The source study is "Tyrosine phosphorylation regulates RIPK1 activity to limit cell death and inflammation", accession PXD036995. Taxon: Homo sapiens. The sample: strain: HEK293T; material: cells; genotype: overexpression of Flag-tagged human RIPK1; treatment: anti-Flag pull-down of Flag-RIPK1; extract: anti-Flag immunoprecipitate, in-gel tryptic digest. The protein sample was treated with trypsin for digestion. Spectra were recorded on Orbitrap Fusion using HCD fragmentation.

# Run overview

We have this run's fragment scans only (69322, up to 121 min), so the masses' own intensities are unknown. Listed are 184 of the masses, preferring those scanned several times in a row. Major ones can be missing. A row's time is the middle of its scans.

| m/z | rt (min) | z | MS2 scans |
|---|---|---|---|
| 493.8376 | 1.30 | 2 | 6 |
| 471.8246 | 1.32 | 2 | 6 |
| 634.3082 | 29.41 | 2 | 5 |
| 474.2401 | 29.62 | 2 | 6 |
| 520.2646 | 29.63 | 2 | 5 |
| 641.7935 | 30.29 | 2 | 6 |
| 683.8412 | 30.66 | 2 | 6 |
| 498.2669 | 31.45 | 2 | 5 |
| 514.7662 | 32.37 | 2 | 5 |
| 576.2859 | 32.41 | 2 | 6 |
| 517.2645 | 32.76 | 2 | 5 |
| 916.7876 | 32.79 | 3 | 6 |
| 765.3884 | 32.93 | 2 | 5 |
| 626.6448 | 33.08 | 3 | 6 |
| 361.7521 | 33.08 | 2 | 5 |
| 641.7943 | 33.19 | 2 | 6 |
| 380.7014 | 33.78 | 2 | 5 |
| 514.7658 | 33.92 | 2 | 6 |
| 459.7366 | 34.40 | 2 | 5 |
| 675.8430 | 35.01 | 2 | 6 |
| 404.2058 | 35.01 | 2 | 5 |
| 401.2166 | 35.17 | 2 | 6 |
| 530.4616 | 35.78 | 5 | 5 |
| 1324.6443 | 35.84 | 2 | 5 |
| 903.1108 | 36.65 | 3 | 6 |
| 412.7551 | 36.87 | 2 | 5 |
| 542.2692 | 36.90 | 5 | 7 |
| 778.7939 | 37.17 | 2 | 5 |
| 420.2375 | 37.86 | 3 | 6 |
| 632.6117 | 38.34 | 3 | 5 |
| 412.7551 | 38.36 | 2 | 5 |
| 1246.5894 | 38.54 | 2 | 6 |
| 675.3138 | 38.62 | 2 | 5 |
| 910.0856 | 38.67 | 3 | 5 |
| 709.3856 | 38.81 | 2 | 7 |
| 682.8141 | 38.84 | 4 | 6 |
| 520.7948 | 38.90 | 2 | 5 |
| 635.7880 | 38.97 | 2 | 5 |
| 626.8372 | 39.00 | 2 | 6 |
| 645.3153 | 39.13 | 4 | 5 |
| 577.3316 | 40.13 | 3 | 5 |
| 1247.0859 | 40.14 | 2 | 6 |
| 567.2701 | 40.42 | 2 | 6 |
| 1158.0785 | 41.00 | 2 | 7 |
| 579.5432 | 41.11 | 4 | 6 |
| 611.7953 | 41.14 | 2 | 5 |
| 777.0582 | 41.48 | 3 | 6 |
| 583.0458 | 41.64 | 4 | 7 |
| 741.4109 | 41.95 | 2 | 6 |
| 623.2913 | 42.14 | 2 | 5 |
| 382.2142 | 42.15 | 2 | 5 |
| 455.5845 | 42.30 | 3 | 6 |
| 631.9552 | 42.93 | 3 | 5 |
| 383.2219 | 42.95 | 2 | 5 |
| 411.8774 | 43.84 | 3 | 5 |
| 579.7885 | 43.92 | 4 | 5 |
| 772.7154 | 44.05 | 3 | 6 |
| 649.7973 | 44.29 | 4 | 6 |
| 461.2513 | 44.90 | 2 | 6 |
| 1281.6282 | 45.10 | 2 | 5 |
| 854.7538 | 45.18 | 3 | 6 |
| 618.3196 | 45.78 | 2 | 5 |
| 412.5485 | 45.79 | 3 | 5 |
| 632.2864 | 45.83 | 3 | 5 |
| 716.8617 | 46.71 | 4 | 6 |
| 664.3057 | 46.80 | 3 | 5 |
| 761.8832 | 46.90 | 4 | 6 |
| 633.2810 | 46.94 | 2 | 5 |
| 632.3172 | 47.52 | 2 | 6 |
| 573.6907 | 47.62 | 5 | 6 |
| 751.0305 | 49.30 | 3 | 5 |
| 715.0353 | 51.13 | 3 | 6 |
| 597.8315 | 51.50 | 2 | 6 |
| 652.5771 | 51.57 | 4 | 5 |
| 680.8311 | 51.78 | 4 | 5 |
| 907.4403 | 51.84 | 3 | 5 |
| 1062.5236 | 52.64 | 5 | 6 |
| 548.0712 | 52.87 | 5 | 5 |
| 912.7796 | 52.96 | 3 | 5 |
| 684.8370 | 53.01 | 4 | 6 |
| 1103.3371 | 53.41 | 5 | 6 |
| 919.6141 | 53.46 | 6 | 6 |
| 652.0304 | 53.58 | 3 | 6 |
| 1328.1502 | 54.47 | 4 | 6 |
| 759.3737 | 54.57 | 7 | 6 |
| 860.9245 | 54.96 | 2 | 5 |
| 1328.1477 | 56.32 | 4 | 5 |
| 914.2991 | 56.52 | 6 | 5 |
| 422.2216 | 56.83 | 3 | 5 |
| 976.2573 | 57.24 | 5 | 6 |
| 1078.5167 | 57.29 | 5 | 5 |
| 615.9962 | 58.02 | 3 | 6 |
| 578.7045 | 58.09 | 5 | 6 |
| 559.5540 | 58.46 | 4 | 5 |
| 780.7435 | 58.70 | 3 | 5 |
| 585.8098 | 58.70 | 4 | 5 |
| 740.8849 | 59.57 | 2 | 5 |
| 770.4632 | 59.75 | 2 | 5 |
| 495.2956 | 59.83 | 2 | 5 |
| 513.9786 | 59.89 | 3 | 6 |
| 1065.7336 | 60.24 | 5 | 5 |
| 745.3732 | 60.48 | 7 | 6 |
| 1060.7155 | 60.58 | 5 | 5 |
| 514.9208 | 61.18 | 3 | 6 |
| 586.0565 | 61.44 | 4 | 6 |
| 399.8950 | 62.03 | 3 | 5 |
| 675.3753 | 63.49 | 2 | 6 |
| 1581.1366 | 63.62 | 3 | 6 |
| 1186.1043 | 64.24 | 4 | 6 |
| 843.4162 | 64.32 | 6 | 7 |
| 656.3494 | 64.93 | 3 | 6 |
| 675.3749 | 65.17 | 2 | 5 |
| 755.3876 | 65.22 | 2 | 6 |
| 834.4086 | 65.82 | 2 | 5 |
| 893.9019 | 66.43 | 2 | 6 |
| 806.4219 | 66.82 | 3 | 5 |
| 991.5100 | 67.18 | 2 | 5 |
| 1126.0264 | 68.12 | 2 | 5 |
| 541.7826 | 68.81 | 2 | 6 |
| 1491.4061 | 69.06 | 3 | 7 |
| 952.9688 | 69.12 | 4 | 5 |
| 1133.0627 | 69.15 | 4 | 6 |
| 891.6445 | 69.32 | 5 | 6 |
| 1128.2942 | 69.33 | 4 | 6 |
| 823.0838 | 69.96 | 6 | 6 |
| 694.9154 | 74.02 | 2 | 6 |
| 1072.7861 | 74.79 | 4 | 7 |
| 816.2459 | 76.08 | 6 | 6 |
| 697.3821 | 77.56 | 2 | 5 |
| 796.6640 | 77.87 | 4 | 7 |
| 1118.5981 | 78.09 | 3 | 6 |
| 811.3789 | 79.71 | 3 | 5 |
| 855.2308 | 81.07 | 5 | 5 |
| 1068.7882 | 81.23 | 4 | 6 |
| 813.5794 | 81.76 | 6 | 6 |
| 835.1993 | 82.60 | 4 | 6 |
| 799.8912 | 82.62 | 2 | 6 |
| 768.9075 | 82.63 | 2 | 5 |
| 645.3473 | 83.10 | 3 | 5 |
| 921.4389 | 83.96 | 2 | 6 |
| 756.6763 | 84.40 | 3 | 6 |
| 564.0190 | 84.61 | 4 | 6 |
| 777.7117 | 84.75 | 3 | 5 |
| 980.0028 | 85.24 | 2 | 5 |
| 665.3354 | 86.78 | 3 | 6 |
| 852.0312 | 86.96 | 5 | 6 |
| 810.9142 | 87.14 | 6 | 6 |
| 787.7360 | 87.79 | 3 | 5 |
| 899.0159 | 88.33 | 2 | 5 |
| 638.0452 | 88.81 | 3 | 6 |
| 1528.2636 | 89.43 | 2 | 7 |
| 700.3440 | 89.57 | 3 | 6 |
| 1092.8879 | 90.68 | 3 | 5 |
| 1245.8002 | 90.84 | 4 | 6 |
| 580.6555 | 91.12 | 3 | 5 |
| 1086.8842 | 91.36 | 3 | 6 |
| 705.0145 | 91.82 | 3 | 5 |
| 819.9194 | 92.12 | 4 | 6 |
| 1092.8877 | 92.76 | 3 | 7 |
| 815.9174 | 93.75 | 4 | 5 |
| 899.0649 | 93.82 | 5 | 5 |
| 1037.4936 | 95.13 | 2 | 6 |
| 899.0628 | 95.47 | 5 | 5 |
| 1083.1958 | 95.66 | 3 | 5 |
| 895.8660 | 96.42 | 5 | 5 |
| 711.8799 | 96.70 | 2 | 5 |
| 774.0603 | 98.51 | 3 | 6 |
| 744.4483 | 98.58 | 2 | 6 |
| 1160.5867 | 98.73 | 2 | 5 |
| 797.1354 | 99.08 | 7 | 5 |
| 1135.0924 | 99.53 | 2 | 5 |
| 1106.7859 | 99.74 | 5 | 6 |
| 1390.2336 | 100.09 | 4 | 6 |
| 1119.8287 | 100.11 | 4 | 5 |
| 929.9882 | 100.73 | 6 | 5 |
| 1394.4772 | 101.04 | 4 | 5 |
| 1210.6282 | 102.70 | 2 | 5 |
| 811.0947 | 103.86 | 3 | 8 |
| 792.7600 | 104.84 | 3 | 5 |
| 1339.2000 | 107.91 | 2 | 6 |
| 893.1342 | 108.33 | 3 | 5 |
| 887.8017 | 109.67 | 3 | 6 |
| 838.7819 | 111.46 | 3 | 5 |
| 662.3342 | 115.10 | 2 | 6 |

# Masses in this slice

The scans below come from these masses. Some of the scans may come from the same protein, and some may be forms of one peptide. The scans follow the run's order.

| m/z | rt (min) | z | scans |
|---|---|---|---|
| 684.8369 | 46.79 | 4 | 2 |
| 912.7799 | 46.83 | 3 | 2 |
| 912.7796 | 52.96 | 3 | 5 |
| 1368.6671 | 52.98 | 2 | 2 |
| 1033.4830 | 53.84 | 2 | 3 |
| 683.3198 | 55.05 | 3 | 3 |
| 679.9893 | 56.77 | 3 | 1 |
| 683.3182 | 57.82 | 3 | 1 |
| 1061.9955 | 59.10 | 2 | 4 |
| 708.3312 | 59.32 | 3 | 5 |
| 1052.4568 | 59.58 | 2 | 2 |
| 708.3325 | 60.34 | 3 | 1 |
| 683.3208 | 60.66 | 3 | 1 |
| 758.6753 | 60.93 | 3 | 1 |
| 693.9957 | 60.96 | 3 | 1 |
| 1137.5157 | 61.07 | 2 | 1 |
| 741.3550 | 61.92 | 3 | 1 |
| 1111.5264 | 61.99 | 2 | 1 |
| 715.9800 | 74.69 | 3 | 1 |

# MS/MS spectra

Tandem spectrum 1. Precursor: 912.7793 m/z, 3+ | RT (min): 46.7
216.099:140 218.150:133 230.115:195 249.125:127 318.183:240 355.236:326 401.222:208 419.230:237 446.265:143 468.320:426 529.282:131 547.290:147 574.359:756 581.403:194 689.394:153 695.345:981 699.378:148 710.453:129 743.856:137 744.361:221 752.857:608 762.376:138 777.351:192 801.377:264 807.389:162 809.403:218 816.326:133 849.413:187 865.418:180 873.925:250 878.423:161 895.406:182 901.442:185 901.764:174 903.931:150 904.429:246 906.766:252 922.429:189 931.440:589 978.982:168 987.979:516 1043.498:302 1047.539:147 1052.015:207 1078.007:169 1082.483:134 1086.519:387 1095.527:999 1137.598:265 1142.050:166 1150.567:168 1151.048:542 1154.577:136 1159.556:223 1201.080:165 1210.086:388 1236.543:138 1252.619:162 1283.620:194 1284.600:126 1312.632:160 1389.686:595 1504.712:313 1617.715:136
Assignments:
574.359,y5
689.394,y6 +D
1137.598,y9 +YER
1252.619,y10 +D
1389.686,y11 +H
695.345,y11^2
1504.712,y12 +D
752.857,y12^2
809.403,y13^2 +I
873.925,y14^2 +E
931.440,y15^2 +D
987.979,y16^2 +I
1052.015,y17^2 +Q
1095.527,y18^2 +S
1159.556,y19^2 +Q
1210.086,y20^2 +T
1283.620,y21^2 +F
318.183,b3 +LGF
419.230,b4 +T
547.290,b5 +Q
762.376,b7 +SQ
743.856,y12-H2O^2
865.418,y14-NH3^2
922.429,y15-H2O^2
978.982,y16-H2O^2
1043.498,y17-NH3^2
1086.519,y18-H2O^2
1151.048,y19-NH3^2
1201.080,y20-H2O^2
401.222,b4-H2O
529.282,b5-H2O
216.099,int(QS)
230.115,int(TQ)
249.125,int(FT)
744.361,y12-H2O^2+i
Rank 1: LGFTQSQIDEIDHDYERDGLKEK
Conf.: very strong, 99%
From: Receptor-interacting serine/threonine-protein kinase 1 (RIPK1, Q13546)

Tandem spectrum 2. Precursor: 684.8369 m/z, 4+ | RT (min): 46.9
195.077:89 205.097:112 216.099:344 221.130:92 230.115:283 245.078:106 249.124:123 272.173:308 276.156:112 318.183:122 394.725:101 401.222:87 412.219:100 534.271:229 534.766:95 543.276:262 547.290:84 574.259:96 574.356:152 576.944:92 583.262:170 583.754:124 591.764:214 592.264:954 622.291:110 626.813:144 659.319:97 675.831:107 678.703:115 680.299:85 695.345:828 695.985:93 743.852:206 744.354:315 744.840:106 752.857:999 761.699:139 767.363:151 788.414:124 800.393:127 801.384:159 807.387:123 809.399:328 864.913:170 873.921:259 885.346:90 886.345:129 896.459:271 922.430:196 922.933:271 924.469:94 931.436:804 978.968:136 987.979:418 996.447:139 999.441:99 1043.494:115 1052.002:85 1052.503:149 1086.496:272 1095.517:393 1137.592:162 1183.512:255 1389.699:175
Same neutral mass as scan 1, in a different charge state and at about the same time. Recurring here: scan 1's y11^2, y12^2, y13^2, y14^2, y15^2, y16^2, y17^2 and y18^2.
Assignments:
276.156,y2 +EK
574.356,y5 +GLK
1137.592,y9
626.813,y10^2 +D
695.345,y11^2 +H
752.857,y12^2 +D
809.399,y13^2 +I
873.921,y14^2 +E
931.436,y15^2 +D
987.979,y16^2 +I
1052.002,y17^2 +Q
1095.517,y18^2 +S
318.183,b3 +LGF
547.290,b5 +TQ
743.852,y12-H2O^2
800.393,y13-H2O^2
864.913,y14-H2O^2
922.430,y15-H2O^2
978.968,y16-H2O^2
1043.494,y17-NH3^2
401.222,b4-H2O
205.097,int(GF)
216.099,int(QS)
221.130,int(FT-CO)
230.115,int(TQ)
245.078,int(DE)
249.124,int(FT)
744.354,y12-H2O^2+i
922.933,y15-H2O^2+i
1052.503,y17^2+i
Rank 1: LGFTQSQIDEIDHDYERDGLKEK
Conf.: very strong, 99%
From: Receptor-interacting serine/threonine-protein kinase 1 (RIPK1, Q13546)

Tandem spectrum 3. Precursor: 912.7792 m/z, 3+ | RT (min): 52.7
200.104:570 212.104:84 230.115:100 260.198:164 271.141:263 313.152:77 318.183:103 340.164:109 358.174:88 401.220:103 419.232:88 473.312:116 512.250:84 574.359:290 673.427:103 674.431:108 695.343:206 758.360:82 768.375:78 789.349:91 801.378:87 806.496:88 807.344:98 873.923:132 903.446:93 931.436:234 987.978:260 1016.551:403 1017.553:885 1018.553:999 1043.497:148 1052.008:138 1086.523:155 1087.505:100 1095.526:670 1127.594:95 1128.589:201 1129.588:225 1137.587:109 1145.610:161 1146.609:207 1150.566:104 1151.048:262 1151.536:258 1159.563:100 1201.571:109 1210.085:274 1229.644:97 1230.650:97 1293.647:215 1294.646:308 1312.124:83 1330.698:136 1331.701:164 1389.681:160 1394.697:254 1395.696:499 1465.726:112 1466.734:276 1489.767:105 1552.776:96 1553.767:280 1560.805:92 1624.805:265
Same precursor as scan 1, but 6 min later. The peaks in common include scan 1's y11^2, y14^2, y15^2, y16^2, y17^2, y18^2, y19^2 and y20^2.
Assignments:
574.359,y5
1137.587,y9
1389.681,y11 +HD
695.343,y11^2
873.923,y14^2 +EID
931.436,y15^2 +D
987.978,y16^2 +I
1052.008,y17^2 +Q
1095.526,y18^2 +S
1159.563,y19^2 +Q
1210.085,y20^2 +T
1312.124,y22^2 +GF
318.183,b3 +LGF
419.232,b4 +T
1043.497,y17-NH3^2
1086.523,y18-H2O^2
1151.048,y19-NH3^2
1201.571,y20-NH3^2
401.220,b4-H2O
Rank 1: LGFTQSQIDEIDHDYERDGLKEK
Conf.: very strong, 99%
From: Receptor-interacting serine/threonine-protein kinase 1 (RIPK1, Q13546)

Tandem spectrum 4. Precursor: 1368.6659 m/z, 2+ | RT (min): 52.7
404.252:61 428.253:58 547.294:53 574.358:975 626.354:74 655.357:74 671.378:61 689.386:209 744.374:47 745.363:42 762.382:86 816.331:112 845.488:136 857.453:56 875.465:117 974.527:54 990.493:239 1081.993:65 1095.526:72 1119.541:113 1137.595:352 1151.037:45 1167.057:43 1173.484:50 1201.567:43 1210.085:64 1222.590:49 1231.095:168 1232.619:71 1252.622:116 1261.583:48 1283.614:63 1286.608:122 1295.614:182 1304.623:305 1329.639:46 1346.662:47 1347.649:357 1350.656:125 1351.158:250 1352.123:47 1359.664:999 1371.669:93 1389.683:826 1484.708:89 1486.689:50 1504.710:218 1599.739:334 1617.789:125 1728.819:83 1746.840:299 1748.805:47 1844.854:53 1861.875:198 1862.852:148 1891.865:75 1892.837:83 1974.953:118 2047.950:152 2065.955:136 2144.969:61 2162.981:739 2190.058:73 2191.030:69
The same neutral mass as scan 1, in a different charge state, but 6 min later. The peaks in common include that scan's y6, y9, y10, y11, y12, y18^2, y20^2 and y21^2.
Assignments:
404.252,y3 +KEK
574.358,y5 +GL
689.386,y6 +D
845.488,y7 +R
974.527,y8 +E
1137.595,y9 +Y
1252.622,y10 +D
1389.683,y11 +H
1504.710,y12 +D
1617.789,y13 +I
1746.840,y14 +E
1861.875,y15 +D
1974.953,y16 +I
2190.058,y18 +SQ
1095.526,y18^2
1210.085,y20^2 +TQ
1283.614,y21^2 +F
547.294,b5
762.382,b7 +SQ
875.465,b8 +I
990.493,b9 +D
1119.541,b10 +E
1232.619,b11 +I
1347.649,b12 +D
1484.708,b13 +H
1599.739,b14 +D
1891.865,b16 +YE
2047.950,b17 +R
2162.981,b18 +D
1081.993,b18^2
1167.057,b20^2 +GL
1231.095,b21^2 +K
1295.614,b22^2 +E
671.378,y6-H2O
1371.669,y11-H2O
1486.689,y12-H2O
1728.819,y14-H2O
1844.854,y15-NH3
1151.037,y19-NH3^2
1201.567,y20-NH3^2
744.374,b7-H2O
745.363,b7-NH3
857.453,b8-H2O
1329.639,b12-H2O
2144.969,b18-H2O
1222.590,b21-NH3^2
1286.608,b22-H2O^2
1359.664,p-H2O^2
428.253,int(GLKE)
Rank 1: LGFTQSQIDEIDHDYERDGLKEK
Conf.: very strong, 99%
From: Receptor-interacting serine/threonine-protein kinase 1 (RIPK1, Q13546)

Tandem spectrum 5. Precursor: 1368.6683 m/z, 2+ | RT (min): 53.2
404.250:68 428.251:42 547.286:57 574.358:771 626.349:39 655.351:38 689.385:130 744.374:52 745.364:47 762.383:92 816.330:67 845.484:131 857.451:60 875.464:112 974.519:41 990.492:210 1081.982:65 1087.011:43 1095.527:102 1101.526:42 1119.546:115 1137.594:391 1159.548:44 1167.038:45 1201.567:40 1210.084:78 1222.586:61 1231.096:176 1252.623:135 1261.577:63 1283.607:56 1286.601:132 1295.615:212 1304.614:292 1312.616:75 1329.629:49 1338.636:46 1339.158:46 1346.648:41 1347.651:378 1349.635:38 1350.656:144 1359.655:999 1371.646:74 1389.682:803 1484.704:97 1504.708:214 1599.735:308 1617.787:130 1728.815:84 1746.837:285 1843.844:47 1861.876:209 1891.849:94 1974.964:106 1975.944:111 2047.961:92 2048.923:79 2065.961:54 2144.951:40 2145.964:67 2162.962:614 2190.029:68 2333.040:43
Same neutral mass as scan 2, in a different charge state, but 6 min later. The peaks in common include that scan's b5, y5, y9 and y18^2.
Assignments:
404.250,y3 +KEK
574.358,y5 +GL
689.385,y6 +D
845.484,y7 +R
974.519,y8 +E
1137.594,y9 +Y
1252.623,y10 +D
1389.682,y11 +H
1504.708,y12 +D
1617.787,y13 +I
1746.837,y14 +E
1861.876,y15 +D
1974.964,y16 +I
2190.029,y18 +SQ
1095.527,y18^2
1159.548,y19^2 +Q
1210.084,y20^2 +T
1283.607,y21^2 +F
547.286,b5
762.383,b7 +SQ
875.464,b8 +I
990.492,b9 +D
1119.546,b10 +E
1347.651,b12 +ID
1484.704,b13 +H
1599.735,b14 +D
1891.849,b16 +YE
2047.961,b17 +R
2162.962,b18 +D
1081.982,b18^2
2333.040,b20 +GL
1167.038,b20^2
1231.096,b21^2 +K
1295.615,b22^2 +E
1371.646,y11-H2O
1728.815,y14-H2O
1843.844,y15-H2O
1087.011,y18-NH3^2
1201.567,y20-NH3^2
744.374,b7-H2O
745.364,b7-NH3
857.451,b8-H2O
1101.526,b10-H2O
1329.629,b12-H2O
2144.951,b18-H2O
2145.964,b18-NH3
1222.586,b21-NH3^2
1286.601,b22-H2O^2
1359.655,p-H2O^2
428.251,int(GLKE)
Rank 1: LGFTQSQIDEIDHDYERDGLKEK
Conf.: very strong, 99%
From: Receptor-interacting serine/threonine-protein kinase 1 (RIPK1, Q13546)

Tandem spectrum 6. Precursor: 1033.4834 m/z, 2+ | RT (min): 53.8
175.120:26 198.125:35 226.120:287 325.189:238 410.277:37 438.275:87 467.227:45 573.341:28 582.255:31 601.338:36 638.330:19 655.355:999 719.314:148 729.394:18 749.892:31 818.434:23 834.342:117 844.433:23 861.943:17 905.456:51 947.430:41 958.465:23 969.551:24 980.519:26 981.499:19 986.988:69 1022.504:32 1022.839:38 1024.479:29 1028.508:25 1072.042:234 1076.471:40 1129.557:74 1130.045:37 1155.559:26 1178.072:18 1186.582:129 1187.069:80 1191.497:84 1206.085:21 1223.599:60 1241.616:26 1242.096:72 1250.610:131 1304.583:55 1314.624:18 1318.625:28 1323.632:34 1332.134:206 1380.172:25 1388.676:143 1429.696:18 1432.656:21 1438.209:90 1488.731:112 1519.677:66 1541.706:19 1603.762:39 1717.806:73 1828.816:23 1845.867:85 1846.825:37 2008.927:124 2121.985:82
Against scan 1, the neutral mass is about 670.36 Da lighter. Shifted by that mass: that scan's y9 to 467.227 (y3 here), y10 to 582.255 (y4 here), y11 to 719.314 (y5 here), y12 to 834.342 (y6 here).
Assignments:
175.120,y1 +R
467.227,y3 +YE
582.255,y4 +D
719.314,y5 +H
834.342,y6 +D
947.430,y7 +I
1076.471,y8 +E
1191.497,y9 +D
1304.583,y10 +I
1519.677,y12 +SQ
1024.479,p-H2O^2
Rank 1: LGFTQSQIDEIDHDYER
Conf.: strong, 90%
From: Receptor-interacting serine/threonine-protein kinase 1 (RIPK1, Q13546)

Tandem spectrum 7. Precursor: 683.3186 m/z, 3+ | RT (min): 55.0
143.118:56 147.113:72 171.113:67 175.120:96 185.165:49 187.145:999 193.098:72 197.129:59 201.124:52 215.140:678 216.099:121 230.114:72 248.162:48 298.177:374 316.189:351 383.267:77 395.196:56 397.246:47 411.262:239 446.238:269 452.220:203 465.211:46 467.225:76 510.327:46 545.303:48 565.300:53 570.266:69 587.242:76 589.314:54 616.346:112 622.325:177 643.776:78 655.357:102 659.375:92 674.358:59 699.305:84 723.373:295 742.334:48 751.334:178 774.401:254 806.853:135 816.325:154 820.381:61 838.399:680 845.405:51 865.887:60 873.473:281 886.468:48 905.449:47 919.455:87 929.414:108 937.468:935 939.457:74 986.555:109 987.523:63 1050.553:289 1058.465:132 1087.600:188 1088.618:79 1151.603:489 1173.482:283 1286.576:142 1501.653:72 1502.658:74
Assignments:
175.120,y1 +R
467.225,y3 +YE
816.325,y6 +D(-h2o)HD
929.414,y7 +I
465.211,y7^2
1058.465,y8 +E
1173.482,y9 +D
587.242,y9^2
1286.576,y10 +I
1501.653,y12 +SQ
751.334,y12^2
865.887,y14^2 +TQ
171.113,b2 +LG
699.305,y11-NH3^2
742.334,y12-H2O^2
806.853,y13-NH3^2
143.118,a2
1502.658,y12+i
Rank 1: LGFTQSQIDEID(-h2o)HDYER
Conf.: weak, 45%
Could also be: LGFTQSQIDEIDHD(-h2o)YER - weak, 45%
Localization is not certain.
From: Receptor-interacting serine/threonine-protein kinase 1 (RIPK1, Q13546)

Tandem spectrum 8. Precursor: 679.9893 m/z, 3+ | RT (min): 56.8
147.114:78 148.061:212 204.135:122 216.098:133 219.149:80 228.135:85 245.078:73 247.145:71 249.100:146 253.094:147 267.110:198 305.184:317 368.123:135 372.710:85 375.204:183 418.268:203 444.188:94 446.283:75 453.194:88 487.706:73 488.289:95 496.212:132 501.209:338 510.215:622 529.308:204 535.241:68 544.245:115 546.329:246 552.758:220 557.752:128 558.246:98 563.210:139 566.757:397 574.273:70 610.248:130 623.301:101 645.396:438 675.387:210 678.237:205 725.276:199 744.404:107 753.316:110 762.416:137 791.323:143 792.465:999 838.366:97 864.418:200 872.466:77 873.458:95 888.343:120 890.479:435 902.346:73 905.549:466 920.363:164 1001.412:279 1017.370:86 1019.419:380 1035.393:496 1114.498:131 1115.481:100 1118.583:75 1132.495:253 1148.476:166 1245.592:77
Assignments:
148.061,y1 +E
563.210,y4 +HDY
678.237,y5 +D
791.323,y6 +I
920.363,y7 +E
1035.393,y8 +D
1148.476,y9 +I
446.283,b4
675.387,b6 +TQ
762.416,b7 +S
890.479,b8 +Q
1118.583,b10 +ID
864.418,b15^2
902.346,y7-H2O
1017.370,y8-H2O
529.308,b5-H2O
744.404,b7-H2O
372.710,b7-H2O^2
872.466,b8-H2O
873.458,b8-NH3
368.123,int(DHD)
Rank 1: KLGFTQSQIDEIDHDYE
Conf.: very strong, 99%
From: Receptor-interacting serine/threonine-protein kinase 1 (RIPK1, Q13546)

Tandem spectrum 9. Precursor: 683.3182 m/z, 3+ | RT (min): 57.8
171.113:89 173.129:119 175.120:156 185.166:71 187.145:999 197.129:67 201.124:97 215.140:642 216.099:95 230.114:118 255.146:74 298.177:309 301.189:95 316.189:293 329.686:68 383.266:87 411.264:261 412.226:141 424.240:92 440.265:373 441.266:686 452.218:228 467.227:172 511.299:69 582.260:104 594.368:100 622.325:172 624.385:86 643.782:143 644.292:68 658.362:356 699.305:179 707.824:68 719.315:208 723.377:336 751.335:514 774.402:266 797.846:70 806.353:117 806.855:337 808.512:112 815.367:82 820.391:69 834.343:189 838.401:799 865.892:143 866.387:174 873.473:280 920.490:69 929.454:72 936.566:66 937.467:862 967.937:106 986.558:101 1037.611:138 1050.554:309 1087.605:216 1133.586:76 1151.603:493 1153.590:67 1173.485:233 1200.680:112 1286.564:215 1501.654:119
Compared with scan 6, the neutral mass is about 18.02 Da lighter. Recurring here: that scan's y1, y3, y4, y5 and y6. Moved by the same mass: that scan's y9 to 1173.485, y10 to 1286.564, y12 to 1501.654.
Assignments:
175.120,y1 +R
467.227,y3 +YE
582.260,y4 +D
719.315,y5 +H
834.343,y6 +D
1173.485,y9 +D(-h2o)EI
1286.564,y10 +I
643.782,y10^2
707.824,y11^2 +Q
1501.654,y12 +S
751.335,y12^2
815.367,y13^2 +Q
865.892,y14^2 +T
967.937,y16^2 +GF
171.113,b2 +LG
699.305,y11-NH3^2
806.353,y13-H2O^2
806.855,y13-NH3^2
866.387,y14^2+i
Rank 1: LGFTQSQID(-h2o)EIDHDYER
Conf.: weak, 60%
Could also be: LGFTQSQIDE(-h2o)IDHDYER - very weak, 25%
Localization is not certain.
From: Receptor-interacting serine/threonine-protein kinase 1 (RIPK1, Q13546)

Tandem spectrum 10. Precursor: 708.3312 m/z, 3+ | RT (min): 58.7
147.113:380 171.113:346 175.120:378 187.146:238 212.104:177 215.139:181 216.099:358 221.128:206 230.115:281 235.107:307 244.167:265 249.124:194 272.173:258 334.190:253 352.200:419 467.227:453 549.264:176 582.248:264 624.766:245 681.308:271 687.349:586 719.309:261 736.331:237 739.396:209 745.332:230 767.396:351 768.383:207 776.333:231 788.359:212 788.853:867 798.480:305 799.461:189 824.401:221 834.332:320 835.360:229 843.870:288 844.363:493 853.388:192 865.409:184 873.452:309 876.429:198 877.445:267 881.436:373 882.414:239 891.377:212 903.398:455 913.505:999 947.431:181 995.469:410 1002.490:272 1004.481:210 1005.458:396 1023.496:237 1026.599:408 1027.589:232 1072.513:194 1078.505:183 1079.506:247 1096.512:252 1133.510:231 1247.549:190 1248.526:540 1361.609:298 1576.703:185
Assignments:
175.120,y1 +R
467.227,y3 +YE
582.248,y4 +D
719.309,y5 +H
834.332,y6 +D
947.431,y7 +I
1133.510,y8 +E(cam)
1248.526,y9 +D
624.766,y9^2
1361.609,y10 +I
681.308,y10^2
745.332,y11^2 +Q
1576.703,y12 +S
788.853,y12^2
903.398,y14^2 +TQ
1005.458,y16^2 +GF
171.113,b2 +LG
736.331,y11-H2O^2
843.870,y13-H2O^2
844.363,y13-NH3^2
Rank 1: LGFTQSQIDE(cam)IDHDYER
Conf.: weak, 50%
Could also be: LGFTQSQIDEIDH(cam)DYER - very weak, 20%
Localization is not certain.
From: Receptor-interacting serine/threonine-protein kinase 1 (RIPK1, Q13546), if the peptide is right

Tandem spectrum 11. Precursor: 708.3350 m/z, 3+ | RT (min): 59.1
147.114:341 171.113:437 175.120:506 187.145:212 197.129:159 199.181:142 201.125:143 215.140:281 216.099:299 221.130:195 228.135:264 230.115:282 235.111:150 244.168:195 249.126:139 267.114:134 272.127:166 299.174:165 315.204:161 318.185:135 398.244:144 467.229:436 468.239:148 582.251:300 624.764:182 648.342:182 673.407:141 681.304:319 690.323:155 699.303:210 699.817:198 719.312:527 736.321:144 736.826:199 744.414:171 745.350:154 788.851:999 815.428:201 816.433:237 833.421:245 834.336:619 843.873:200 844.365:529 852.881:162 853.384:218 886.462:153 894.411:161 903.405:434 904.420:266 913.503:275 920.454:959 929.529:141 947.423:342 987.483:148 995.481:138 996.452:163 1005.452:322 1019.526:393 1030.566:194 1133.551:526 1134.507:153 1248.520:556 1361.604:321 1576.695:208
Assignments:
175.120,y1 +R
467.229,y3 +YE
582.251,y4 +D
719.312,y5 +H
834.336,y6 +D
947.423,y7 +I
1248.520,y9 +DE(cam)
624.764,y9^2
1361.604,y10 +I
681.304,y10^2
1576.695,y12 +SQ
788.851,y12^2
852.881,y13^2 +Q
903.405,y14^2 +T
1005.452,y16^2 +GF
171.113,b2 +LG
318.185,b3 +F
736.826,y11-NH3^2
843.873,y13-H2O^2
844.365,y13-NH3^2
996.452,y16-H2O^2
745.350,b7-NH3
216.099,int(QS)
221.130,int(FT-CO)
230.115,int(TQ)
249.126,int(FT)
853.384,y13^2+i
Rank 1: LGFTQSQIDE(cam)IDHDYER
Conf.: weak, 45%
Could also be: LGFTQSQID(cam)EIDHDYER - very weak, 30%
Localization is not certain.
From: Receptor-interacting serine/threonine-protein kinase 1 (RIPK1, Q13546), if the peptide is right

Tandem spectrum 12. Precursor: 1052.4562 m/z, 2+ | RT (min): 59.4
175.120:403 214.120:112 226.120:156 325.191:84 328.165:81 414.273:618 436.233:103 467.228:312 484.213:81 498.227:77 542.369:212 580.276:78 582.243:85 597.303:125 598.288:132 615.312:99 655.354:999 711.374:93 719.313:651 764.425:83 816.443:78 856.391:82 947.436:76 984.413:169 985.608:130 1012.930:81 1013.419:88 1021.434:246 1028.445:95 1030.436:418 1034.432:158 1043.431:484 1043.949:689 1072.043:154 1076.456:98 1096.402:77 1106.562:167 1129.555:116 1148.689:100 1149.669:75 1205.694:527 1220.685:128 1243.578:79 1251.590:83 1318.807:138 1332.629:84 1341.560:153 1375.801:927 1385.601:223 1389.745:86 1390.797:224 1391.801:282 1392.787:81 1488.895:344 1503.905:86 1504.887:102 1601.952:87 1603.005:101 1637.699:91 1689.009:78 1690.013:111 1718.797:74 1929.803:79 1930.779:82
Assignments:
175.120,y1 +R
467.228,y3 +YE
582.243,y4 +D
719.313,y5 +H
947.436,y7 +ID
1076.456,y8 +E
1028.445,b9
1385.601,b12 +EID
1637.699,b14 +HD
1929.803,b16 +YE
1043.431,p-H2O^2
1043.949,p-NH3^2
Rank 1: LGFTQSQIDEIDHDYER with a calcium ion in place of two protons (+37.947 Da) (unlocalised)
Conf.: weak, 40%
From: Receptor-interacting serine/threonine-protein kinase 1 (RIPK1, Q13546), if the peptide is right

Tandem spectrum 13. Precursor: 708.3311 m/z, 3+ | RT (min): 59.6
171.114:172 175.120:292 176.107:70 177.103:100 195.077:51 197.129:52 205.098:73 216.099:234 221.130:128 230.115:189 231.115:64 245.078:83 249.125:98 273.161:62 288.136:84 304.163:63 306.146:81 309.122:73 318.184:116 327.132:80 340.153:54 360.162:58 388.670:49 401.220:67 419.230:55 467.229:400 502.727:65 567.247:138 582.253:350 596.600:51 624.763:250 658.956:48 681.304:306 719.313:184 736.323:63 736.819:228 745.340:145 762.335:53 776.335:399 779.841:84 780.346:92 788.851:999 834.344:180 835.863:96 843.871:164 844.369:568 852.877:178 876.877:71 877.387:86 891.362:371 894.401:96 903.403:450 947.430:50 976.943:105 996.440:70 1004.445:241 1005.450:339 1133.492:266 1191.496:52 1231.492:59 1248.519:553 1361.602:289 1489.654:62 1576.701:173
Against scan 6, this peptide measures about 57.02 Da heavier. The peaks in common include that scan's y1, y3 and y4. Shifted by that mass: scan 6's y5 to 776.335, y6 to 891.362, y7 to 1004.445, y8 to 1133.492, y9 to 1248.519.
Assignments:
175.120,y1 +R
304.163,y2 +E
467.229,y3 +Y
582.253,y4 +D
776.335,y5 +H(cam)
388.670,y5^2
891.362,y6 +D
1004.445,y7 +I
502.727,y7^2
1133.492,y8 +E
567.247,y8^2
1248.519,y9 +D
624.763,y9^2
1361.602,y10 +I
681.304,y10^2
1489.654,y11 +Q
745.340,y11^2
1576.701,y12 +S
788.851,y12^2
852.877,y13^2 +Q
903.403,y14^2 +T
976.943,y15^2 +F
1005.450,y16^2 +G
171.114,b2 +LG
318.184,b3 +F
419.230,b4 +T
1231.492,y9-NH3
736.323,y11-H2O^2
736.819,y11-NH3^2
779.841,y12-H2O^2
780.346,y12-NH3^2
843.871,y13-H2O^2
844.369,y13-NH3^2
894.401,y14-H2O^2
996.440,y16-H2O^2
401.220,b4-H2O
177.103,int(GF-CO)
205.098,int(GF)
216.099,int(QS)
221.130,int(FT-CO)
230.115,int(TQ)
231.115,int(FT-H2O)
245.078,int(DE)
249.125,int(FT)
288.136,int(GFT-H2O)
306.146,int(GFT)
Rank 1: LGFTQSQIDEIDH(cam)DYER
Conf.: moderate, 70%
Could also be: LGFTQSQIDEID(cam)HDYER - very weak, 5%
Localization is not certain.
From: Receptor-interacting serine/threonine-protein kinase 1 (RIPK1, Q13546), if the peptide is right

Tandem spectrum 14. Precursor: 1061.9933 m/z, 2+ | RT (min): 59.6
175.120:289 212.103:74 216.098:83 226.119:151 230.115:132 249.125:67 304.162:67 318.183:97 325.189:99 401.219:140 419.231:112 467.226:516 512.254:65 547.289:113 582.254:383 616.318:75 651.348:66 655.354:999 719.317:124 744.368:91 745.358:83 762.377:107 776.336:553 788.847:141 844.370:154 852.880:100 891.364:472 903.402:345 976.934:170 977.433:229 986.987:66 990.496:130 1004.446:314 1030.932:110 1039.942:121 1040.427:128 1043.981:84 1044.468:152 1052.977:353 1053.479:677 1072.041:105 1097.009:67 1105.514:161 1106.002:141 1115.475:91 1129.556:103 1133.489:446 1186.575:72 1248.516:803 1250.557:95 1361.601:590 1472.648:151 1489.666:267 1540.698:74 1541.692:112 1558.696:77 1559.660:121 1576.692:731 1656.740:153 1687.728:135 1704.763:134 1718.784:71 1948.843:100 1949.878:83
Relative to scan 6, the neutral mass is about 57.02 Da heavier. Recurring here: that scan's y1, y3 and y4. Moved by the same mass: scan 6's y5 to 776.336, y6 to 891.364, y7 to 1004.446, y8 to 1133.489, y9 to 1248.516.
Assignments:
175.120,y1 +R
304.162,y2 +E
467.226,y3 +Y
582.254,y4 +D
776.336,y5 +H(cam)
891.364,y6 +D
1004.446,y7 +I
1133.489,y8 +E
1248.516,y9 +D
1361.601,y10 +I
1489.666,y11 +Q
1576.692,y12 +S
788.847,y12^2
1704.763,y13 +Q
852.880,y13^2
903.402,y14^2 +T
976.934,y15^2 +F
318.183,b3 +LGF
419.231,b4 +T
547.289,b5 +Q
762.377,b7 +SQ
990.496,b9 +ID
1115.475,y8-H2O
1559.660,y12-NH3
1687.728,y13-NH3
844.370,y13-NH3^2
401.219,b4-H2O
744.368,b7-H2O
745.358,b7-NH3
1052.977,p-H2O^2
1053.479,p-NH3^2
212.103,int(TQ-H2O)
216.098,int(QS)
230.115,int(TQ)
249.125,int(FT)
977.433,y15^2+i
Rank 1: LGFTQSQIDEIDH(cam)DYER
Conf.: moderate, 70%
From: Receptor-interacting serine/threonine-protein kinase 1 (RIPK1, Q13546), if the peptide is right

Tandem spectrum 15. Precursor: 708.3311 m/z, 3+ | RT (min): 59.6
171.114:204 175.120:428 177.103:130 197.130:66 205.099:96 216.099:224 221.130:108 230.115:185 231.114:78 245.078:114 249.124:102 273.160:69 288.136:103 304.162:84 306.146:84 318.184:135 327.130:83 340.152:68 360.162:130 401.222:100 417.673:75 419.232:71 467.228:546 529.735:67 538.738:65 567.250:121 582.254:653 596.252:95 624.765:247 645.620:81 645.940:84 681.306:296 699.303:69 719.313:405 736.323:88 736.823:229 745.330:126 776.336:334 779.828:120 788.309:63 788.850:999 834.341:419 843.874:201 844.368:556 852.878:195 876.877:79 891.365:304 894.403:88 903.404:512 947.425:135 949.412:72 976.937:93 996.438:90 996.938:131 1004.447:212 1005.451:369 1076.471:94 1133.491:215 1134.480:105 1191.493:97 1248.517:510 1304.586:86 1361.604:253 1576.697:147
Compared with scan 6, this peptide measures about 57.02 Da heavier. The peaks in common include that scan's y1, y3, y4, y5, y6 and y7. Moved by the same mass: that scan's y8 to 1133.491, y9 to 1248.517, y10 to 1361.604, y12 to 1576.697.
Assignments:
175.120,y1 +R
304.162,y2 +E
467.228,y3 +Y
582.254,y4 +D
719.313,y5 +H
360.162,y5^2
834.341,y6 +D
417.673,y6^2
947.425,y7 +I
1133.491,y8 +E(cam)
567.250,y8^2
1248.517,y9 +D
624.765,y9^2
1361.604,y10 +I
681.306,y10^2
745.330,y11^2 +Q
1576.697,y12 +S
788.850,y12^2
852.878,y13^2 +Q
903.404,y14^2 +T
976.937,y15^2 +F
1005.451,y16^2 +G
171.114,b2 +LG
318.184,b3 +F
419.232,b4 +T
736.323,y11-H2O^2
736.823,y11-NH3^2
843.874,y13-H2O^2
844.368,y13-NH3^2
894.403,y14-H2O^2
996.438,y16-H2O^2
996.938,y16-NH3^2
401.222,b4-H2O
177.103,int(GF-CO)
205.099,int(GF)
216.099,int(QS)
221.130,int(FT-CO)
230.115,int(TQ)
231.114,int(FT-H2O)
249.124,int(FT)
288.136,int(GFT-H2O)
306.146,int(GFT)
Rank 1: LGFTQSQIDE(cam)IDHDYER
Conf.: weak, 55%
Could also be: LGFTQSQID(cam)EIDHDYER - very weak, 10%
Localization is not certain.
From: Receptor-interacting serine/threonine-protein kinase 1 (RIPK1, Q13546), if the peptide is right

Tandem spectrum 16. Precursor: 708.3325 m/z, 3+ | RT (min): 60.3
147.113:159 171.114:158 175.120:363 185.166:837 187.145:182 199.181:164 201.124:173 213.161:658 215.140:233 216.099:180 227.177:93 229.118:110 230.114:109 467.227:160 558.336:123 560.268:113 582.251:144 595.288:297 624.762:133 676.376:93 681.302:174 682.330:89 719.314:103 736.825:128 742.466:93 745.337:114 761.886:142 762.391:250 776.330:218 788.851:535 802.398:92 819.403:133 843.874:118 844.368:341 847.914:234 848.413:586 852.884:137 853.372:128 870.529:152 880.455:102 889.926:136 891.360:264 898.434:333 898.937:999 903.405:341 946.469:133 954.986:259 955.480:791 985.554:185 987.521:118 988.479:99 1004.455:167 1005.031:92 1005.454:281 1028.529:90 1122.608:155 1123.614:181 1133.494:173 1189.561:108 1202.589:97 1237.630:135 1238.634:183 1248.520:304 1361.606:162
Compared with scan 6, this peptide measures about 57.02 Da heavier. The peaks in common include scan 6's y1, y3 and y4. Moved by the same mass: scan 6's y5 to 776.330, y6 to 891.360, y7 to 1004.455, y8 to 1133.494, y9 to 1248.520.
Assignments:
175.120,y1 +R
467.227,y3 +YE
582.251,y4 +D
776.330,y5 +H(cam)
891.360,y6 +D
1004.455,y7 +I
1133.494,y8 +E
1248.520,y9 +D
624.762,y9^2
1361.606,y10 +I
681.302,y10^2
745.337,y11^2 +Q
788.851,y12^2 +S
852.884,y13^2 +Q
903.405,y14^2 +T
1005.454,y16^2 +GF
171.114,b2 +LG
762.391,b7
736.825,y11-NH3^2
843.874,y13-H2O^2
844.368,y13-NH3^2
Rank 1: LGFTQSQIDEIDH(cam)DYER
Conf.: weak, 60%
Could also be: LGFTQSQIDEID(cam)HDYER - very weak, 15%
Localization is not certain.
From: Receptor-interacting serine/threonine-protein kinase 1 (RIPK1, Q13546), if the peptide is right

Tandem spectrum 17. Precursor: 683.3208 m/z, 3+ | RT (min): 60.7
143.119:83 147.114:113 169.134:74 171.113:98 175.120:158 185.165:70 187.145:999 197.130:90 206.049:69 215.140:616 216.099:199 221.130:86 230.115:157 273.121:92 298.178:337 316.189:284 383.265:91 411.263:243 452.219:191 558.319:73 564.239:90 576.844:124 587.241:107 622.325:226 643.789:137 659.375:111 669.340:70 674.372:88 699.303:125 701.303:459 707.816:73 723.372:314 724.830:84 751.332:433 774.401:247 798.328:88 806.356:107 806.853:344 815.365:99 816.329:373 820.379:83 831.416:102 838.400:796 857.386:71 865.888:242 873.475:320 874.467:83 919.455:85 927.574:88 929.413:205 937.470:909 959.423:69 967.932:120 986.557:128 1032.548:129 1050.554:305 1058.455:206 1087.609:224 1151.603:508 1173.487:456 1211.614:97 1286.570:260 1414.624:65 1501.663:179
Compared with scan 6, the neutral mass is about 18.01 Da lighter. The peaks in common include that scan's y1. Shifted by that mass: that scan's y4 to 564.239, y5 to 701.303, y6 to 816.329, y7 to 929.413, y8 to 1058.455.
Assignments:
175.120,y1 +R
564.239,y4 +D(-h2o)YE
701.303,y5 +H
816.329,y6 +D
929.413,y7 +I
1058.455,y8 +E
1173.487,y9 +D
587.241,y9^2
1286.570,y10 +I
643.789,y10^2
1414.624,y11 +Q
707.816,y11^2
1501.663,y12 +S
751.332,y12^2
815.365,y13^2 +Q
865.888,y14^2 +T
967.932,y16^2 +GF
171.113,b2 +LG
798.328,y6-H2O
699.303,y11-NH3^2
806.356,y13-H2O^2
806.853,y13-NH3^2
959.423,y16-NH3^2
143.119,a2
Rank 1: LGFTQSQIDEIDHD(-h2o)YER
Conf.: weak, 55%
Could also be: LGFTQSQIDEIDHDYE(-h2o)R - very weak, 30%
Localization is not certain.
From: Receptor-interacting serine/threonine-protein kinase 1 (RIPK1, Q13546)

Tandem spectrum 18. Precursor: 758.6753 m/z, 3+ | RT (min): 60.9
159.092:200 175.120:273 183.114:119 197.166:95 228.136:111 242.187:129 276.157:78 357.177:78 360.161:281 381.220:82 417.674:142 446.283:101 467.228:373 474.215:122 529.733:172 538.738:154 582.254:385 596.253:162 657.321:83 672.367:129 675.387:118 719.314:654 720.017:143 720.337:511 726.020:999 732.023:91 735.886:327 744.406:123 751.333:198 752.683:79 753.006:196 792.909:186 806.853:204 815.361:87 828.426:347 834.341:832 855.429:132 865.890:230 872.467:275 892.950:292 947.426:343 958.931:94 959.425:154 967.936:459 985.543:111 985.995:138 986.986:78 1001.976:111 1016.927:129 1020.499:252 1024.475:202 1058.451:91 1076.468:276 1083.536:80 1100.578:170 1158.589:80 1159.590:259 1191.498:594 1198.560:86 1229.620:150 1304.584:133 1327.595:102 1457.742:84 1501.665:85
Against scan 6, the neutral mass is about 208.05 Da heavier. The peaks in common include that scan's y3, y4, y5, y6, y7, y8, y9 and y10.
Assignments:
175.120,y1 +R
467.228,y3 +YE
582.254,y4 +D
719.314,y5 +H
360.161,y5^2
834.341,y6 +D
417.674,y6^2
947.426,y7 +I
474.215,y7^2
1076.468,y8 +E
538.738,y8^2
1191.498,y9 +D
596.253,y9^2
1304.584,y10 +I
1016.927,y16^2
242.187,b2 +KL
446.283,b4 +GF
675.387,b6 +TQ
1083.536,b9 +S(ph)QI
1198.560,b10 +D
1327.595,b11 +E
1058.451,y8-H2O
529.733,y8-H2O^2
1501.665,y12-H3PO4
751.333,y12-H3PO4^2
815.361,y13-H3PO4^2
865.890,y14-H3PO4^2
967.936,y16-H3PO4^2
1024.475,y17-H3PO4^2
744.406,b7-H3PO4
872.467,b8-H3PO4
985.543,b9-H3PO4
1100.578,b10-H3PO4
1229.620,b11-H3PO4
1457.742,b13-H3PO4
726.020,p-H3PO4^3
753.006,p-NH3^3
357.177,int(QID)
Rank 1: KLGFTQS(ph)QIDEIDHDYER
Conf.: very strong, 99%
From: Receptor-interacting serine/threonine-protein kinase 1 (RIPK1, Q13546)

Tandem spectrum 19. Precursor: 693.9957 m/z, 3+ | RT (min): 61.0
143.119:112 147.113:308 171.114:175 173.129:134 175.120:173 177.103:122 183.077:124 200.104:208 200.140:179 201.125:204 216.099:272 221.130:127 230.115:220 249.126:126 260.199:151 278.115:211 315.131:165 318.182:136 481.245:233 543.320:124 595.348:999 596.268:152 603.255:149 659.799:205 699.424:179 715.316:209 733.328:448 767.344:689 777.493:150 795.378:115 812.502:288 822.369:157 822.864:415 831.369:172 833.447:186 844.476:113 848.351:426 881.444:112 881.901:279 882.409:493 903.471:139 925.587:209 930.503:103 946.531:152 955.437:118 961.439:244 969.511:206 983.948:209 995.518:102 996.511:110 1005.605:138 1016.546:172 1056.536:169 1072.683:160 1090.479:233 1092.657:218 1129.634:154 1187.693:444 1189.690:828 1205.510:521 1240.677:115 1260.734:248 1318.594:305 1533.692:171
Against scan 6, the neutral mass is about 14.01 Da heavier. Recurring here: scan 6's y1. Moved by the same mass: that scan's y3 to 481.245, y4 to 596.268, y5 to 733.328, y6 to 848.351, y7 to 961.439.
Assignments:
175.120,y1 +R
481.245,y3 +YE(me)
596.268,y4 +D
733.328,y5 +H
848.351,y6 +D
961.439,y7 +I
1090.479,y8 +E
1205.510,y9 +D
603.255,y9^2
1318.594,y10 +I
659.799,y10^2
1533.692,y12 +SQ
767.344,y12^2
831.369,y13^2 +Q
955.437,y15^2 +FT
983.948,y16^2 +G
171.114,b2 +LG
318.182,b3 +F
881.901,b15^2
715.316,y5-H2O
822.369,y13-H2O^2
822.864,y13-NH3^2
143.119,a2
882.409,b15^2+i
Rank 1: LGFTQSQIDEIDHDYE(me)R
Conf.: moderate, 65%
Could also be: LGFTQSQIDEIDHD(me)YER - very weak, 15%
Localization is not certain.
From: Receptor-interacting serine/threonine-protein kinase 1 (RIPK1, Q13546)

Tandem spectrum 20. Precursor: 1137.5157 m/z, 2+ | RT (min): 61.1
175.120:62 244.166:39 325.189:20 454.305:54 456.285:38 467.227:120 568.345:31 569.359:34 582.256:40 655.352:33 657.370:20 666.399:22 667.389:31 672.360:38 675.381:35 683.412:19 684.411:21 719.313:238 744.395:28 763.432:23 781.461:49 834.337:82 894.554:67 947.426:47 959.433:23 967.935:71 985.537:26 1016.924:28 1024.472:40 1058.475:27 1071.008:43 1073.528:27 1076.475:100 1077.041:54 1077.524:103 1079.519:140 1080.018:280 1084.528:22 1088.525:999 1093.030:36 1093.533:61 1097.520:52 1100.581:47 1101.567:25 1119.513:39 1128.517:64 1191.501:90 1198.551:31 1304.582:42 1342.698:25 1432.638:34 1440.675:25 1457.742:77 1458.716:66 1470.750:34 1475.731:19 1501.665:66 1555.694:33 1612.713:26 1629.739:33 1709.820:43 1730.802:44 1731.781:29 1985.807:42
The same neutral mass as scan 18, in a different charge state and at about the same time. Recurring here: scan 18's y4, y5, y6, y7, y8, y9, y10 and y16^2.
Assignments:
175.120,y1 +R
467.227,y3 +YE
582.256,y4 +D
719.313,y5 +H
834.337,y6 +D
947.426,y7 +I
1076.475,y8 +E
1191.501,y9 +D
1304.582,y10 +I
1432.638,y11 +Q
1016.924,y16^2
675.381,b6
1198.551,b10
1440.675,b12 +EI
1555.694,b13 +D
1058.475,y8-H2O
1501.665,y12-H3PO4
1629.739,y13-H3PO4
967.935,y16-H3PO4^2
1024.472,y17-H3PO4^2
657.370,b6-H2O
744.395,b7-H3PO4
985.537,b9-H3PO4
1100.581,b10-H3PO4
1342.698,b12-H3PO4
1457.742,b13-H3PO4
1709.820,b15-H3PO4
1088.525,p-H3PO4^2
1128.517,p-H2O^2
Rank 1: KLGFTQS(ph)QIDEIDHDYER
Conf.: very strong, 99%
From: Receptor-interacting serine/threonine-protein kinase 1 (RIPK1, Q13546)

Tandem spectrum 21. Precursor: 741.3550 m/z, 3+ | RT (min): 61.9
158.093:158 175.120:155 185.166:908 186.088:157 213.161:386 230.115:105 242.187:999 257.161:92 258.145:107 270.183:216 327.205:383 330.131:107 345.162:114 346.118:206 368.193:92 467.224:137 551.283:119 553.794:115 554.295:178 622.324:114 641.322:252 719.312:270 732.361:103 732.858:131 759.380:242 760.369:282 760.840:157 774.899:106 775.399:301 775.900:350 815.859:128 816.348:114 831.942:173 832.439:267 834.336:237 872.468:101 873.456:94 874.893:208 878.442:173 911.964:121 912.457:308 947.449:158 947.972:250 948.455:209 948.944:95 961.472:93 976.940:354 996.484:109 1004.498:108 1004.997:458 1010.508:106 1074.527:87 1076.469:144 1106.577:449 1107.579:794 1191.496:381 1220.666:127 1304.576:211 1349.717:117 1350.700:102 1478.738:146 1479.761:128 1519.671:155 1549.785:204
Relative to scan 18, this peptide measures about 51.96 Da lighter. The peaks in common include that scan's y1, y3, y5, y6, y8, y9 and y10.
Assignments:
175.120,y1 +R
467.224,y3 +YE
719.312,y5 +HD
834.336,y6 +D
1076.469,y8 +EI
1191.496,y9 +D
1304.576,y10 +I
1519.671,y12 +SQ
874.893,y14^2 +TQ
976.940,y16^2 +GF
270.183,b2 +K(fo)L
327.205,b3 +G
158.093,y1-NH3
815.859,y13-NH3^2
242.187,a2
Rank 1: K(fo)LGFTQSQIDEIDHDYER
Conf.: strong, 90%
From: Receptor-interacting serine/threonine-protein kinase 1 (RIPK1, Q13546)

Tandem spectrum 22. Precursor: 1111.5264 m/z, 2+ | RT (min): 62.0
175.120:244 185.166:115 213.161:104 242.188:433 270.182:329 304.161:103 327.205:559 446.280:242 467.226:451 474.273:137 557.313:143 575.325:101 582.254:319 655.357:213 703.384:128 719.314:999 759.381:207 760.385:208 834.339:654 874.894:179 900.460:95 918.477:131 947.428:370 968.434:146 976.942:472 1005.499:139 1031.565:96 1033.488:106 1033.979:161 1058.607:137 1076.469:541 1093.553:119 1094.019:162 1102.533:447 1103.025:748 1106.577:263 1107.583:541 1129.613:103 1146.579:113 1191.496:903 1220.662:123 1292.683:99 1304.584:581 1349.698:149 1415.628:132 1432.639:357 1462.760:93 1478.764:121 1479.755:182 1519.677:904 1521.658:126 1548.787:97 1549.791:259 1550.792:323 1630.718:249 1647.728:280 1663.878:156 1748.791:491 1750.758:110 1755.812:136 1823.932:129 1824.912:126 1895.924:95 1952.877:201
Same neutral mass as scan 21, at another charge and at about the same time. Recurring here: that scan's y5, y6, y8, y9, y10, y12, y14^2 and y16^2.
Assignments:
175.120,y1 +R
304.161,y2 +E
467.226,y3 +Y
582.254,y4 +D
719.314,y5 +H
834.339,y6 +D
947.428,y7 +I
1076.469,y8 +E
1191.496,y9 +D
1304.584,y10 +I
1432.639,y11 +Q
1519.677,y12 +S
1647.728,y13 +Q
1748.791,y14 +T
874.894,y14^2
1952.877,y16 +GF
976.942,y16^2
1033.488,y17^2 +L
270.182,b2 +K(fo)L
327.205,b3 +G
474.273,b4 +F
575.325,b5 +T
703.384,b6 +Q
918.477,b8 +SQ
1031.565,b9 +I
1146.579,b10 +D
1755.812,b15
1415.628,y11-NH3
1630.718,y13-NH3
968.434,y16-NH3^2
557.313,b5-H2O
900.460,b8-H2O
242.188,a2
446.280,a4
1102.533,p-H2O^2
1103.025,p-NH3^2
Rank 1: K(fo)LGFTQSQIDEIDHDYER
Conf.: weak, 60%
Could also be: (fo)-KLGFTQSQIDEIDHDYER - very weak, 30%
Localization is not certain.
From: Receptor-interacting serine/threonine-protein kinase 1 (RIPK1, Q13546)

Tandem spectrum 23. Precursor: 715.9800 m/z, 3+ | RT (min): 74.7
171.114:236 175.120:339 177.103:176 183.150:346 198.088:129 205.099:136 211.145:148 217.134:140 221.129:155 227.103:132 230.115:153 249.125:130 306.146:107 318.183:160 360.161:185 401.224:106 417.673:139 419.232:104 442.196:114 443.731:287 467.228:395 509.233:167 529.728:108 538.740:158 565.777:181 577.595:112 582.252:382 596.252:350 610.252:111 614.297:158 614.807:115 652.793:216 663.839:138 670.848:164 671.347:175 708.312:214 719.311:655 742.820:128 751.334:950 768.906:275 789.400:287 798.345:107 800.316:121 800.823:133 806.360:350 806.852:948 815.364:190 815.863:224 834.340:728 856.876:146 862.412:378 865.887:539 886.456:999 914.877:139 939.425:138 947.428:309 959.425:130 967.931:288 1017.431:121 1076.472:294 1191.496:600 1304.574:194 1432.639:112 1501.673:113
Relative to scan 6, this peptide measures about 79.97 Da heavier. Shared peaks include scan 6's y3, y4, y5, y6, y7, y8, y9 and y10.
Assignments:
175.120,y1 +R
467.228,y3 +YE
582.252,y4 +D
719.311,y5 +H
360.161,y5^2
834.340,y6 +D
417.673,y6^2
947.428,y7 +I
1076.472,y8 +E
538.740,y8^2
1191.496,y9 +D
596.252,y9^2
1304.574,y10 +I
652.793,y10^2
1432.639,y11 +Q
800.316,y12^2 +S(ph)
914.877,y14^2 +TQ
610.252,y14^3
171.114,b2 +LG
318.183,b3 +F
419.232,b4 +T
529.728,y8-H2O^2
708.312,y11-NH3^2
1501.673,y12-H3PO4
751.334,y12-H3PO4^2
815.364,y13-H3PO4^2
865.887,y14-H3PO4^2
939.425,y15-H3PO4^2
967.931,y16-H3PO4^2
401.224,b4-H2O
177.103,int(GF-CO)
205.099,int(GF)
221.129,int(FT-CO)
230.115,int(TQ)
249.125,int(FT)
306.146,int(GFT)
800.823,y12^2+i
815.863,y13-H3PO4^2+i
Rank 1: LGFTQS(ph)QIDEIDHDYER
Conf.: very strong, 99%
From: Receptor-interacting serine/threonine-protein kinase 1 (RIPK1, Q13546)

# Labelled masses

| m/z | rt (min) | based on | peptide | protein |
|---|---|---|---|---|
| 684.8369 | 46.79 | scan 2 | LGFTQSQIDEIDHDYERDGLKEK | RIPK1 |
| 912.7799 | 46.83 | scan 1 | LGFTQSQIDEIDHDYERDGLKEK | RIPK1 |
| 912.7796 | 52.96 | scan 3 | LGFTQSQIDEIDHDYERDGLKEK | RIPK1 |
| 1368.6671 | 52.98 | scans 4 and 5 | LGFTQSQIDEIDHDYERDGLKEK | RIPK1 |
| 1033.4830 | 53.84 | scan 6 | LGFTQSQIDEIDHDYER | RIPK1 |
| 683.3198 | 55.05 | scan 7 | LGFTQSQIDEID(-h2o)HDYER (site uncertain) | RIPK1 |
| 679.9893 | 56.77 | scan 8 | KLGFTQSQIDEIDHDYE | RIPK1 |
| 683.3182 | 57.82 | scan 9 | LGFTQSQID(-h2o)EIDHDYER (site uncertain) | RIPK1 |
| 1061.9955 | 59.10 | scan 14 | LGFTQSQIDEIDH(cam)DYER (uncertain) | RIPK1, if the peptide is right |
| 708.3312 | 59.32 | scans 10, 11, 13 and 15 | LGFTQSQIDEIDH(cam)DYER (uncertain) | RIPK1, if the peptide is right |
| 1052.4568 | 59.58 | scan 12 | LGFTQSQIDEIDHDYER and a calcium ion in place of two protons (+37.947 Da), position not fixed by the fragments (only a guess) | RIPK1, if the peptide is right |
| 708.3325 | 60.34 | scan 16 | LGFTQSQIDEIDH(cam)DYER (uncertain) | RIPK1, if the peptide is right |
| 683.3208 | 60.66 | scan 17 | LGFTQSQIDEIDHD(-h2o)YER (site uncertain) | RIPK1 |
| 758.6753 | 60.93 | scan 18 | KLGFTQS(ph)QIDEIDHDYER | RIPK1 |
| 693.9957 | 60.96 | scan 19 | LGFTQSQIDEIDHDYE(me)R (site uncertain) | RIPK1 |
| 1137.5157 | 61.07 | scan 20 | KLGFTQS(ph)QIDEIDHDYER | RIPK1 |
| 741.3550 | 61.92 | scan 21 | K(fo)LGFTQSQIDEIDHDYER | RIPK1 |
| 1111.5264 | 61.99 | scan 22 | K(fo)LGFTQSQIDEIDHDYER (site uncertain) | RIPK1 |
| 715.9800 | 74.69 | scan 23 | LGFTQS(ph)QIDEIDHDYER | RIPK1 |

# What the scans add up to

- Scans 1, 2, 3, 4, 5, 6, 7, 8, 9, 17, 18, 19, 20, 21, 22 and 23: 4 peptides of Receptor-interacting serine/threonine-protein kinase 1 (RIPK1, Q13546). These scans cover residues 604-627 of its 671 residues. Scans 10, 11, 12, 13, 14, 15 and 16 may belong here too.